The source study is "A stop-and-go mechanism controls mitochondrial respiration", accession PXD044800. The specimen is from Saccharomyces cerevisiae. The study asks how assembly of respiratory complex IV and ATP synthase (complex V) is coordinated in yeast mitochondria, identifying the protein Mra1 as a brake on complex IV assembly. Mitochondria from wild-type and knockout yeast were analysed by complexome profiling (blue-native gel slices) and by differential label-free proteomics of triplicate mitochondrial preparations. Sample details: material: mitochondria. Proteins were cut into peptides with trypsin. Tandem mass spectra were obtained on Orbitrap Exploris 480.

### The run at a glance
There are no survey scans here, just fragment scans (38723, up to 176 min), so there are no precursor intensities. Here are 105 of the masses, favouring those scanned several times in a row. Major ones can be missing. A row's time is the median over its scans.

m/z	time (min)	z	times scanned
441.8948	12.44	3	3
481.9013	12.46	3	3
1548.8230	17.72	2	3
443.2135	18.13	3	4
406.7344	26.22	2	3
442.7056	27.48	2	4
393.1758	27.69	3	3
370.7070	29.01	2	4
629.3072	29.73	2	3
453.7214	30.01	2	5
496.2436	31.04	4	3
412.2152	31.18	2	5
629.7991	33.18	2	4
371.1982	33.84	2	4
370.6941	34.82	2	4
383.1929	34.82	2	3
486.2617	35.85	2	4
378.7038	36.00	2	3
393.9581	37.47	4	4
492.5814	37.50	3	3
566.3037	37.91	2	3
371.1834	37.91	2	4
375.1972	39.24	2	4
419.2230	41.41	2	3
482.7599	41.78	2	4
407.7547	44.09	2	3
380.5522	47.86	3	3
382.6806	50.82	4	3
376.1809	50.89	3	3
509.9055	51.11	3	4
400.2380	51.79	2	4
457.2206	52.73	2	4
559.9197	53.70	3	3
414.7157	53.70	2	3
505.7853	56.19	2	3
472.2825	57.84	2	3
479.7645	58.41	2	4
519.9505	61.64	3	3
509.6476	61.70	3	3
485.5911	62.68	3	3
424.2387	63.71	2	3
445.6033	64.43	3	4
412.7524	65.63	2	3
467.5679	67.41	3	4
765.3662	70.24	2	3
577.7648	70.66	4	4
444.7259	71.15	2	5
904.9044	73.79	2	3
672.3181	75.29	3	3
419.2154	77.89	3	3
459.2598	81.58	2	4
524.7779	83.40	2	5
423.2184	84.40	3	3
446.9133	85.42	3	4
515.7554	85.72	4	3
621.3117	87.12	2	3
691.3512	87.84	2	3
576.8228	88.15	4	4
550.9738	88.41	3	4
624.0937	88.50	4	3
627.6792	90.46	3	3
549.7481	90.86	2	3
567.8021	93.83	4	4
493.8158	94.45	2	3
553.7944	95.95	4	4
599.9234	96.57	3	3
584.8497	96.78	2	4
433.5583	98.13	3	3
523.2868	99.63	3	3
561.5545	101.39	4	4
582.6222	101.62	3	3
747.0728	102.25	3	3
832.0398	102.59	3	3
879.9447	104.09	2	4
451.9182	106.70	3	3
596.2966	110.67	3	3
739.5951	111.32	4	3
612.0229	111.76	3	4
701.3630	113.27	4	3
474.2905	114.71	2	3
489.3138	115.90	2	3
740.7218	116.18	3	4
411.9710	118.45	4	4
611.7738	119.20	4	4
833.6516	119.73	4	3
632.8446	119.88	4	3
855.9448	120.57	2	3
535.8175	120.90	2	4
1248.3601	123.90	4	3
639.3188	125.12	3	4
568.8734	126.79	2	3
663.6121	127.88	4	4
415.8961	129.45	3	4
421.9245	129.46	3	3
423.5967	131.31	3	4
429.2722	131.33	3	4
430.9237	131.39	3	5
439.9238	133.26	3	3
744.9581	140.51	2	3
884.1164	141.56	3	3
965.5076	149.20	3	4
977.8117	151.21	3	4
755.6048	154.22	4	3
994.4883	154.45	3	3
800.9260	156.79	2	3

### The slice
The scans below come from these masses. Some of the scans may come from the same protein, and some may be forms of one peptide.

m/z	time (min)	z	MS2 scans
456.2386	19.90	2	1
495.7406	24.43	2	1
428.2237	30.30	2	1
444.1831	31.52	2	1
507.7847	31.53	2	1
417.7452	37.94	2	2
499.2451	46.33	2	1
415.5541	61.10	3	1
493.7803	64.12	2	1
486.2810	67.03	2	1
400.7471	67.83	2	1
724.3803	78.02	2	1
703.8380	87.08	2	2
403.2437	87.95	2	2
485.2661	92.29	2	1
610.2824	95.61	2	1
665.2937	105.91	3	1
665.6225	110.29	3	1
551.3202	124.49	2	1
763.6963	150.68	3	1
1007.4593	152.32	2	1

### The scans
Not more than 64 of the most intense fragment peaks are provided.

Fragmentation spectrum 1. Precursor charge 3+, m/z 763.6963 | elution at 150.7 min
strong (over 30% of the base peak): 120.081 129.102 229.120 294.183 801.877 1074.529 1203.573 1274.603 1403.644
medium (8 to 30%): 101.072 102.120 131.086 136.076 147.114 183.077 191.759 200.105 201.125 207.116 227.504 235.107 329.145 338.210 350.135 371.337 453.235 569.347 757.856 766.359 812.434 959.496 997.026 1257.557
Ions assigned:
ion	m/z
Q immonium	101.072
F immonium	120.081
y1-H2O	129.102
y1	147.114
int(AQ)	200.105
int(LD-CO)	201.125
b2-H2O	207.116
int(LD)	229.120
int(SF)	235.107
y2	294.183
int(AQE)	329.145
b3	338.210
int(DSF)	350.135
b4	453.235
y4	569.347
y12++	766.359
y13++	801.877
y6	812.434
y7	959.496
y8	1074.529
y9	1203.573
y10	1274.603
y11	1403.644
Assignment: [-17.0265]-QLLDSFAQEAEDFNEFKFK
Match probability: 99%

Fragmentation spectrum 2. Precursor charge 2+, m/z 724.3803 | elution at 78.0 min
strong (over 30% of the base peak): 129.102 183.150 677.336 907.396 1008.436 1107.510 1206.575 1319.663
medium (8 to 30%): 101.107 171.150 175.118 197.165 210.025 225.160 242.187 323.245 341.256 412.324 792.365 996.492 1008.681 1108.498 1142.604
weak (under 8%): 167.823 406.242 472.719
Ions assigned:
ion	m/z
a1	101.107
y1	175.118
b2-NH3	225.160
b2	242.187
b3-H2O	323.245
b3	341.256
y6	677.336
y7	792.365
y8	907.396
y9	1008.436
y10	1107.510
y11	1206.575
y12	1319.663
Assignment: KLVVTDDGTAWSR
Match probability: 99%

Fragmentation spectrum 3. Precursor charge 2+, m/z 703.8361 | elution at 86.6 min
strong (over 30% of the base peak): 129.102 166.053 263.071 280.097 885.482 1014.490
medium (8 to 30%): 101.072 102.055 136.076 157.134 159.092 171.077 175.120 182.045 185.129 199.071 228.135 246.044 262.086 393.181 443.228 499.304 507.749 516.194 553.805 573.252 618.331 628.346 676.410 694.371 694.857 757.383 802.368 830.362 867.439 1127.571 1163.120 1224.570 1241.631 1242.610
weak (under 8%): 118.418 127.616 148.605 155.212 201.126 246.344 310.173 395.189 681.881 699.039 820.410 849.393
Ions assigned:
ion	m/z
Q immonium	101.072
E immonium	102.055
a2	157.134
W immonium	159.092
y1	166.053
b2	185.129
int(LN)	228.135
y2-H2O	262.086
y2-NH3	263.071
y2	280.097
y3	393.181
b7++	443.228
b4	499.304
b8++	507.749
int(EEQE)	516.194
b5	628.346
b6	757.383
b7-H2O	867.439
b8	1014.490
b9	1127.571
Assignment: ALKWEEQELNM[+15.9949]
Match probability: 99%

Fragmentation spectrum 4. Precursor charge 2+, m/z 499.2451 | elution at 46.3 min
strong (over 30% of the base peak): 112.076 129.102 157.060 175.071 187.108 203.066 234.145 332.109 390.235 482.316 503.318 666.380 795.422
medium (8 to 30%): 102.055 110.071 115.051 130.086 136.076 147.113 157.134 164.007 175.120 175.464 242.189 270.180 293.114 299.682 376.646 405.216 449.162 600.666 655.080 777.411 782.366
Ions assigned: no ion series assigned
Assignment: no peptide assigned

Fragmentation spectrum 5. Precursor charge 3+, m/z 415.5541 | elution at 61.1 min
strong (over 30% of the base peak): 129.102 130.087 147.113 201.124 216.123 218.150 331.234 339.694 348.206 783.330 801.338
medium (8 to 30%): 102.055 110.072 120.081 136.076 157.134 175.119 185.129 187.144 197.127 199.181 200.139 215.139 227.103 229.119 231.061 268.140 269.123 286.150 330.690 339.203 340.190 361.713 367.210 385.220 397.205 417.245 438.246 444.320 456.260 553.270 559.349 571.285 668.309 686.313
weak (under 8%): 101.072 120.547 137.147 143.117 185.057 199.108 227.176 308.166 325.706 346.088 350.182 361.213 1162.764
Ions assigned:
ion	m/z
a1	102.055
y1-H2O	129.102
y1-NH3	130.087
y1	147.113
int(LA-CO)	157.134
int(LA)	185.129
int(IL-CO)	199.181
y2-H2O	200.139
y2-NH3	201.124
y2	218.150
int(IL)	227.176
int(DI)	229.119
int(DD)	231.061
b2-H2O	268.140
b2-NH3	269.123
b2	286.150
y3	331.234
int(DDD)	346.088
b3-H2O	367.210
b3	385.220
b4-H2O	438.246
y4	444.320
b4	456.260
b5-H2O	553.270
y5	559.349
b5	571.285
b6-H2O	668.309
b6	686.313
b7-H2O	783.330
b7	801.338
Assignment: ERVADDDILAK
Match probability: 99%

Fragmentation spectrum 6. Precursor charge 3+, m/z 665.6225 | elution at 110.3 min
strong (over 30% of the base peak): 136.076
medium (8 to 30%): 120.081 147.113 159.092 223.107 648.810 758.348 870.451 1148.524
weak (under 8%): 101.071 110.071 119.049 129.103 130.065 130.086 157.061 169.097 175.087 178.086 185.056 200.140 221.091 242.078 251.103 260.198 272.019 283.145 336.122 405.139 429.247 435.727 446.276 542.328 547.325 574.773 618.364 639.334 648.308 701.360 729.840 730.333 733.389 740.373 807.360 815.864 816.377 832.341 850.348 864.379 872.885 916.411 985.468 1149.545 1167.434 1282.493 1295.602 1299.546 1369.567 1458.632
Ions assigned:
ion	m/z
H immonium	110.071
F immonium	120.081
y1-H2O	129.103
y1-NH3	130.086
Y immonium	136.076
y1	147.113
W immonium	159.092
int(GY)	221.091
a2	223.107
b2	251.103
y2	260.198
int(N[+0.9840]GY)	336.122
y3-NH3	429.247
y7++	435.727
y3	446.276
y4	547.325
y9++	574.773
y5	618.364
y10++	648.308
y10++ 13C	648.810
y11++	729.840
y6	733.389
y12++	758.348
y13-NH3++	807.360
y13++	815.864
y14-NH3++	864.379
y7	870.451
y14++	872.885
y15++	916.411
y8	985.468
y10	1295.602
Assignment: YSNN[+0.9840]GYFYDHDATWLK
Match probability: 98%

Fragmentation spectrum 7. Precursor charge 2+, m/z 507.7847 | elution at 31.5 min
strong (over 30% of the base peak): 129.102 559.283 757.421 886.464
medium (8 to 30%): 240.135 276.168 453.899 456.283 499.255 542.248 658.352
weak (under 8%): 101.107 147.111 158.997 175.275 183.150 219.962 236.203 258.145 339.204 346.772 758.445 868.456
Ions assigned:
ion	m/z
a1	101.107
b2-H2O	240.135
b2	258.145
y2	276.168
b3-H2O	339.204
b4	456.283
y5	559.283
y6	658.352
y7	757.421
y8-H2O	868.456
y8	886.464
Assignment: KEVVPGETR
Match probability: 99%

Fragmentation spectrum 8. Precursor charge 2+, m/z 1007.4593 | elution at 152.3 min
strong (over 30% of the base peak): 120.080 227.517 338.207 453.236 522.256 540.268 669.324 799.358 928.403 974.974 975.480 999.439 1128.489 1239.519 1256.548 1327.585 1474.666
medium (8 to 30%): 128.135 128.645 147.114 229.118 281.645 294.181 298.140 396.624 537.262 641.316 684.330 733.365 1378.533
Relative to scan 1, this peptide measures about 275.16 Da lighter. Shared peaks include that scan's b3, b4, y1 and y2. Shifted by that mass: that scan's y6 to 537.262 (y4 here), y7 to 684.330 (y5 here), y8 to 799.358 (y6 here), y9 to 928.403 (y7 here), y10 to 999.439 (y8 here).
Ions assigned:
ion	m/z
F immonium	120.080
y1	147.114
int(LD)	229.118
y2	294.181
b3	338.207
b4	453.236
b5-H2O	522.256
y4	537.262
b5	540.268
b6-H2O	669.324
y5	684.330
y6	799.358
y7	928.403
y8	999.439
y9	1128.489
y10-NH3	1239.519
y10	1256.548
y11	1327.585
y12	1474.666
Assignment: [-17.0265]-QLLDSFAQEAEDFNEFK
Match probability: 99%

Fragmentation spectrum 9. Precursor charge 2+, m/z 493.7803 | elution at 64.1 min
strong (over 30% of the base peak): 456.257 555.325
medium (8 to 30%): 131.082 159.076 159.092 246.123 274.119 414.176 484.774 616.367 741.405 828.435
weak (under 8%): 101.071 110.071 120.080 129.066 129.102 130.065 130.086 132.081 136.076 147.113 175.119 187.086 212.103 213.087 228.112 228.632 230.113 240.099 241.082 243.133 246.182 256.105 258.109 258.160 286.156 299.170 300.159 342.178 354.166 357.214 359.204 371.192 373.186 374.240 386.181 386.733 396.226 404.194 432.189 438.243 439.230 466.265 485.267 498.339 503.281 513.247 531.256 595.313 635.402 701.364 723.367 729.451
Ions assigned:
ion	m/z
a1	101.071
y1-H2O	129.102
y1-NH3	130.086
y1	147.113
a2	230.113
b2-H2O	240.099
b2-NH3	241.082
y2	246.182
b2	258.109
b3-NH3	354.166
y3-NH3	357.214
b3	371.192
y3	374.240
b4-H2O	466.265
parent-H2O++	484.774
parent-NH3++	485.267
y4	503.281
b5-H2O	595.313
y5	616.367
b6-H2O	723.367
y6	729.451
Assignment: QEILEQVK
Match probability: 99%
Probable second peptide in the scan: SASWVPPSR (2+, m/z 493.76): b2 159.076, y1 175.119, y3 359.204, b4 432.189, y4 456.257, b5 531.256, y5 555.325, y6 741.405, y7 828.435

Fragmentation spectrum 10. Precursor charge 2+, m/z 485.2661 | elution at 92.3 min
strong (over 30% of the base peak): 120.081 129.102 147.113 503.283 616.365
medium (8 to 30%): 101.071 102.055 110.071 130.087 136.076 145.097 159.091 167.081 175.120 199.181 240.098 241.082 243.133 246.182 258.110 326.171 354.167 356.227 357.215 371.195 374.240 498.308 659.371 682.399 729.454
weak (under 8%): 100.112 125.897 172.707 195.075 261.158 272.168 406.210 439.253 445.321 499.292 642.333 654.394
Against scan 9, this peptide measures about 17.03 Da lighter. The peaks in common include that scan's y1, y2, y3, y4, y5 and y6. Moved by the same mass: that scan's b2 to 241.082, b3 to 354.167.
Ions assigned:
ion	m/z
Q immonium	101.071
E immonium	102.055
y1-H2O	129.102
y1-NH3	130.087
y1	147.113
int(EQ-H2O)	240.098
b2	241.082
int(EI)	243.133
y2	246.182
int(EQ)	258.110
a3	326.171
b3	354.167
y6-H2O++	356.227
y3-NH3	357.215
int(LEQ)	371.195
y3	374.240
y4	503.283
y5	616.365
y6	729.454
Assignment: [-17.0265]-QEILEQVK
Match probability: 99%

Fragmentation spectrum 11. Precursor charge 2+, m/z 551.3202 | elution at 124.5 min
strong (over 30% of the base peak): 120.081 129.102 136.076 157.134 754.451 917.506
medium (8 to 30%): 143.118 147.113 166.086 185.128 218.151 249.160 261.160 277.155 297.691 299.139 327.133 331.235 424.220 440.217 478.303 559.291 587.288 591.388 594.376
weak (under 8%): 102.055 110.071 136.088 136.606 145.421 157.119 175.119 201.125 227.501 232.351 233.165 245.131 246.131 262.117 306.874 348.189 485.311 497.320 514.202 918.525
Ions assigned:
ion	m/z
F immonium	120.081
y1-H2O	129.102
Y immonium	136.076
y1	147.113
a2	157.134
b2	185.128
y2-NH3	201.125
y2	218.151
int(LF-CO)	233.165
int(LY-CO)	249.160
int(LF)	261.160
int(LY)	277.155
int(YY-CO)	299.139
int(YY)	327.133
y3	331.235
b3	348.189
int(LYY)	440.217
y4	478.303
int(YYLF)	587.288
y5	591.388
y6	754.451
y7	917.506
Assignment: ALYYLFIAK
Match probability: 99%

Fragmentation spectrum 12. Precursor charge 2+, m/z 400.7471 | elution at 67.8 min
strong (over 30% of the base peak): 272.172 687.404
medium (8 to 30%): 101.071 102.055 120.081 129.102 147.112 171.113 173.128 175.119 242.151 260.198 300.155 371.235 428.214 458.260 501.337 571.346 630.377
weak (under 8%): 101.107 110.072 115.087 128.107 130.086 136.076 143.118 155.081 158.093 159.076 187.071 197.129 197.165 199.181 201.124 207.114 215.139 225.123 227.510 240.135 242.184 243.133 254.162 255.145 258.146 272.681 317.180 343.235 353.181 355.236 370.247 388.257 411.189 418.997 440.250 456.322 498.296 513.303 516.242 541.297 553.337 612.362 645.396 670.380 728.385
Ions assigned:
ion	m/z
Q immonium	101.071
K immonium	101.107
E immonium	102.055
y1-H2O	129.102
y1-NH3	130.086
a2	143.118
y1	147.112
b2	171.113
y2-H2O	242.184
y2	260.198
b3	300.155
int(IQI)	355.236
y3-H2O	370.247
y3-NH3	371.235
y3	388.257
int(GEIQ)	428.214
y4	501.337
a5	513.303
b5	541.297
y5-H2O	612.362
y5	630.377
y6-NH3	670.380
y6	687.404
Assignment: LGEIQIK
Match probability: 99%

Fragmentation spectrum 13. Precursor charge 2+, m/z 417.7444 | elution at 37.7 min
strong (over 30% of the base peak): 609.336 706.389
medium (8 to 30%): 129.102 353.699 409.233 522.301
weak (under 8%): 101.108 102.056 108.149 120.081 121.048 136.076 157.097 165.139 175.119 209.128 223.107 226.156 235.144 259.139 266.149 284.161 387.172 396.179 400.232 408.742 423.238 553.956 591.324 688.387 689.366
Ions assigned:
ion	m/z
a1	101.108
y1-H2O	129.102
Y immonium	136.076
b2-NH3	209.128
b2	226.156
y6++	353.699
parent-H2O++	408.742
parent-NH3++	409.233
y5	609.336
b6	688.387
y6-NH3	689.366
y6	706.389
Assignment: KPNGKYK
Match probability: 85%
Also possible: other, probability 15%

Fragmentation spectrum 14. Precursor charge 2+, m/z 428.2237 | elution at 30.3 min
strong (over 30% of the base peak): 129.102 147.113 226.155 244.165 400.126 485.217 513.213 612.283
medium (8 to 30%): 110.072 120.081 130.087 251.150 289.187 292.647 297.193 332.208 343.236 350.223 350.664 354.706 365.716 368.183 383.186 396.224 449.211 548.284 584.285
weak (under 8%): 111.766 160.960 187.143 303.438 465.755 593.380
Ions assigned:
ion	m/z
H immonium	110.072
y1-H2O	129.102
y1-NH3	130.087
y1	147.113
y2-H2O	226.155
y2	244.165
int(HL)	251.150
y5++	297.193
y3	343.236
y6++	354.706
parent-CH4SO++	396.224
b3	400.126
b4-CH4SO	449.211
a4	485.217
b4	513.213
b5-CH4SO	548.284
a5	584.285
y5	593.380
b5	612.283
Assignment: M[+15.9949]DHLVPK
Match probability: 99%

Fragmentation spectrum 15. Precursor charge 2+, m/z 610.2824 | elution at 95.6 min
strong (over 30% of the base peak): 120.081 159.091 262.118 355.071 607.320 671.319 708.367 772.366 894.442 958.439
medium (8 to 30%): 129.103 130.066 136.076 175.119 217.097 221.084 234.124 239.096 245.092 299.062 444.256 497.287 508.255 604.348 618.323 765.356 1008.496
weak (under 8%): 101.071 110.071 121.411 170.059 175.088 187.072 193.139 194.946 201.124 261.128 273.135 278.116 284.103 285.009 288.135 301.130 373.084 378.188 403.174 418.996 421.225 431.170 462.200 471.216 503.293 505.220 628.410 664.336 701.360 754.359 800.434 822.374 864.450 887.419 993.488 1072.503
Ions assigned:
ion	m/z
F immonium	120.081
Y immonium	136.076
W immonium	159.091
y1	175.119
a2	234.124
b2-NH3	245.092
b2	262.118
int(NW-CO)	273.135
int(WT)	288.135
int(NW)	301.130
y3	421.225
b3-NH3	431.170
y4-CH4SO	444.256
y7-NH3++	471.216
y4	508.255
y5-CH4SO	607.320
y5	671.319
y6-CH4SO	708.367
y6-H2O	754.359
y6	772.366
y7-CH4SO	894.442
y7	958.439
y8-CH4SO	1008.496
Assignment: FNWTYSM[+15.9949]VR
Match probability: 99%

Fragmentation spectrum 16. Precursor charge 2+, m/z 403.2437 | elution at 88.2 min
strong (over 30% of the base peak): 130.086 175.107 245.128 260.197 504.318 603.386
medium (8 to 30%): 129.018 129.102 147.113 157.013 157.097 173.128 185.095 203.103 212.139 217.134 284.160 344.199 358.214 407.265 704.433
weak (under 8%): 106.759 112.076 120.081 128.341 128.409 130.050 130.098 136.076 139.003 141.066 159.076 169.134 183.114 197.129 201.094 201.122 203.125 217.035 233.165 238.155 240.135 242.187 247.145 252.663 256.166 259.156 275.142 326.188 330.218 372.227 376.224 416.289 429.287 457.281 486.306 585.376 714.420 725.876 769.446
Ions assigned:
ion	m/z
F immonium	120.081
y1-H2O	129.102
y1-NH3	130.086
y1	147.113
int(VP-CO)	169.134
int(TV-CO)	173.128
a2	175.107
int(TV-H2O)	183.114
int(VP)	197.129
int(TV)	201.122
b2	203.103
int(PF-CO)	217.134
y2-H2O	242.187
int(PF)	245.128
y4++	252.663
y2	260.197
b3-H2O	284.160
int(VPF)	344.199
int(PFL)	358.214
y3	407.265
int(VPFL)	457.281
y4-H2O	486.306
y4	504.318
y5	603.386
y6	704.433
Assignment: TTVPFLK
Match probability: 99%

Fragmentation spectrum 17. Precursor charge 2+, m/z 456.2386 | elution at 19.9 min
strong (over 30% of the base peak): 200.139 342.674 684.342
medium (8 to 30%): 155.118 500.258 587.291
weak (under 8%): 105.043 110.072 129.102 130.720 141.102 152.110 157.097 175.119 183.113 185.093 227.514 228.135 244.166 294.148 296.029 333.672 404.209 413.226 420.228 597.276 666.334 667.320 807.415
Ions assigned:
ion	m/z
H immonium	110.072
int(PS-CO)	157.097
y1	175.119
int(PS)	185.093
a2	200.139
b2	228.135
y5++	294.148
y6-H2O++	333.672
y6++	342.674
y3	413.226
y4	500.258
y5	587.291
y6-H2O	666.334
y6-NH3	667.320
y6	684.342
Assignment: NIPSSHTR
Match probability: 99%

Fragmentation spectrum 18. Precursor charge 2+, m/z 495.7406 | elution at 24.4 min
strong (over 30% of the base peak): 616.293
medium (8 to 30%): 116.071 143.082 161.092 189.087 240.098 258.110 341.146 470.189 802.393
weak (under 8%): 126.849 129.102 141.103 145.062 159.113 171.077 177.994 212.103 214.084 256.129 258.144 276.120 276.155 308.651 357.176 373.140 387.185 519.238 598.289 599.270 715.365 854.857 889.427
Ions assigned:
ion	m/z
y1-H2O	129.102
a2	161.092
b2-H2O	171.077
b2	189.087
int(PN)	212.103
b3-H2O	258.110
y2-H2O	258.144
b3	276.120
y2	276.155
y5++	308.651
int(PNE)	341.146
b4-H2O	357.176
y3-H2O	387.185
int(PNEE)	470.189
y4	519.238
y5-H2O	598.289
y5-NH3	599.270
y5	616.293
y6	715.365
y7	802.393
y8	889.427
Assignment: TSSVPNEEK
Match probability: 99%

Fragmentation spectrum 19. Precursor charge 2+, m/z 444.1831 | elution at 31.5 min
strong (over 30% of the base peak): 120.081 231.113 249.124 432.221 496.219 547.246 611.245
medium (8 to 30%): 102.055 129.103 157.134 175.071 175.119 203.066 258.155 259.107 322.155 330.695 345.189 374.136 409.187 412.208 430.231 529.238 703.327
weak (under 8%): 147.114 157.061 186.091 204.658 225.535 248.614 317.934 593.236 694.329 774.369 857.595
Ions assigned:
ion	m/z
a1	102.055
F immonium	120.081
int(SS-H2O)	157.061
int(SS)	175.071
y1	175.119
int(DS)	203.066
y4++	248.614
a2	249.124
y2-CH4SO	258.155
b2-H2O	259.107
y2	322.155
y3-CH4SO	345.189
b3-H2O	374.136
y3	409.187
y4-CH4SO	432.221
y4	496.219
y5-CH4SO	547.246
y5-H2O	593.236
y5	611.245
Assignment: EFDSSM[+15.9949]R
Match probability: 99%

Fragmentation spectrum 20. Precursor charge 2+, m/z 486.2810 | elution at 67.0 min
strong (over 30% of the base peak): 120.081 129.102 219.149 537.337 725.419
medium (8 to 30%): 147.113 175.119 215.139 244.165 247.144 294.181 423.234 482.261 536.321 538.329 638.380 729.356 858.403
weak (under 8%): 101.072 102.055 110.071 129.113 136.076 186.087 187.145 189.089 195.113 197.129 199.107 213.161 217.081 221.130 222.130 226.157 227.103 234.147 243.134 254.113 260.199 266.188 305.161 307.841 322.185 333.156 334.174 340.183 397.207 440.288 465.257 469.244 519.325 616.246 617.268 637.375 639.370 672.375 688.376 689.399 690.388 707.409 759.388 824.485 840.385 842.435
Ions assigned:
ion	m/z
F immonium	120.081
y1-H2O	129.102
y1	147.113
int(ST)	189.089
int(PP)	195.113
int(PV)	197.129
int(TP)	199.107
a2	219.149
y2-H2O	226.157
y2	244.165
b2	247.144
int(PPV)	294.181
b3	334.174
y4	440.288
y5	537.337
y6	638.380
y7-H2O	707.409
y7	725.419
y8	824.485
Assignment: FVSTPPVPK
Match probability: 99%

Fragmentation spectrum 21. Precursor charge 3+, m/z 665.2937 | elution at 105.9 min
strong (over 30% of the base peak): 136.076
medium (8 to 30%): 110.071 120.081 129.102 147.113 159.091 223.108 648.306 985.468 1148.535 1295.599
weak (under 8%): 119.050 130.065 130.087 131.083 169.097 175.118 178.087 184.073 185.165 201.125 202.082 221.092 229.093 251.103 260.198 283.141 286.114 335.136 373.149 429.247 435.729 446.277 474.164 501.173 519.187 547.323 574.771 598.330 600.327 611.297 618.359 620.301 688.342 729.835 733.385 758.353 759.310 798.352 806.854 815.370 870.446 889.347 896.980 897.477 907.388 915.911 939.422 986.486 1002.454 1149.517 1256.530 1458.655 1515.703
Relative to scan 6, this peptide measures about 0.99 Da lighter. The peaks in common include scan 6's y7, y7++, y8, y9++, y10, y10++, y11++ and y12++. Moved by the same mass, divided by the ion's charge: scan 6's y13++ to 815.370, y15++ to 915.911.
Ions assigned:
ion	m/z
H immonium	110.071
F immonium	120.081
y1-H2O	129.102
y1-NH3	130.087
Y immonium	136.076
y1	147.113
W immonium	159.091
int(SN-H2O)	184.073
int(SN)	202.082
int(GY)	221.092
a2	223.108
int(NN)	229.093
b2	251.103
y2	260.198
int(NNG)	286.114
int(NGY)	335.136
int(SNNG)	373.149
y3-NH3	429.247
y7++	435.729
y3	446.277
b5-NH3	519.187
y4	547.323
y9++	574.771
y5	618.359
y10++	648.306
y11++	729.835
y6	733.385
y12++	758.353
y13-NH3++	806.854
y13++	815.370
y7	870.446
y15-NH3++	907.388
y15++	915.911
y8	985.468
y9	1148.535
y10	1295.599
y11	1458.655
y12	1515.703
Assignment: YSNNGYFYDHDATWLK
Match probability: 99%

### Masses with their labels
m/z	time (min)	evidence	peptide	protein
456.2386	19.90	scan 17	NIPSSHTR	CCM1
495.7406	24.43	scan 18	TSSVPNEEK	CCM1
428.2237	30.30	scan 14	M[+15.9949]DHLVPK	CCM1
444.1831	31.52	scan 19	EFDSSM[+15.9949]R	CCM1
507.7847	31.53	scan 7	KEVVPGETR	MIC12
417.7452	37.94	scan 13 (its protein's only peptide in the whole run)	KPNGKYK	DSF1 (rests on one peptide)
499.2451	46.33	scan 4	unknown	-
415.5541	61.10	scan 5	ERVADDDILAK	CCM1
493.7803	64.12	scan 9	QEILEQVK	PNT1
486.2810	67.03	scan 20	FVSTPPVPK	MSS2
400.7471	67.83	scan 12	LGEIQIK	MSS2
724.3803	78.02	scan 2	KLVVTDDGTAWSR	MIC12
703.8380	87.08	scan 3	ALKWEEQELNM[+15.9949]	CCM1
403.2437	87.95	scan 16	TTVPFLK	CCM1
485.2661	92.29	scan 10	[-17.0265]-QEILEQVK	PNT1
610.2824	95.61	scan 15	FNWTYSM[+15.9949]VR	CCM1
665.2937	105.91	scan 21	YSNNGYFYDHDATWLK	MIC12
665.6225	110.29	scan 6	YSNN[+0.9840]GYFYDHDATWLK	MIC12
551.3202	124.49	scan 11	ALYYLFIAK	CCM1
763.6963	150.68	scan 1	[-17.0265]-QLLDSFAQEAEDFNEFKFK	CCM1
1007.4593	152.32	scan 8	[-17.0265]-QLLDSFAQEAEDFNEFK	CCM1

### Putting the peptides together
- Scans 1, 3, 5, 8, 11, 14, 15, 16, 17, 18 and 19: 11 peptides of Mitochondrial 15S rRNA processing factor CCM1 (CCM1, P48237). These scans cover residues 108-116, 132-138, 142-152, 464-472, 536-542, 605-623, 689-696, 769-775, 816-824 and 854-864 of its 864 residues.
- Scans 2, 6, 7 and 21: 3 peptides of MICOS complex subunit MIC12 (MIC12, P38341). These scans cover residues 29-44, 56-64 and 67-79 of its 106 residues.
- Scans 12 and 20: 2 peptides of Protein MSS2, mitochondrial (MSS2, P40990). These scans cover residues 8-16 and 198-204 of its 351 residues.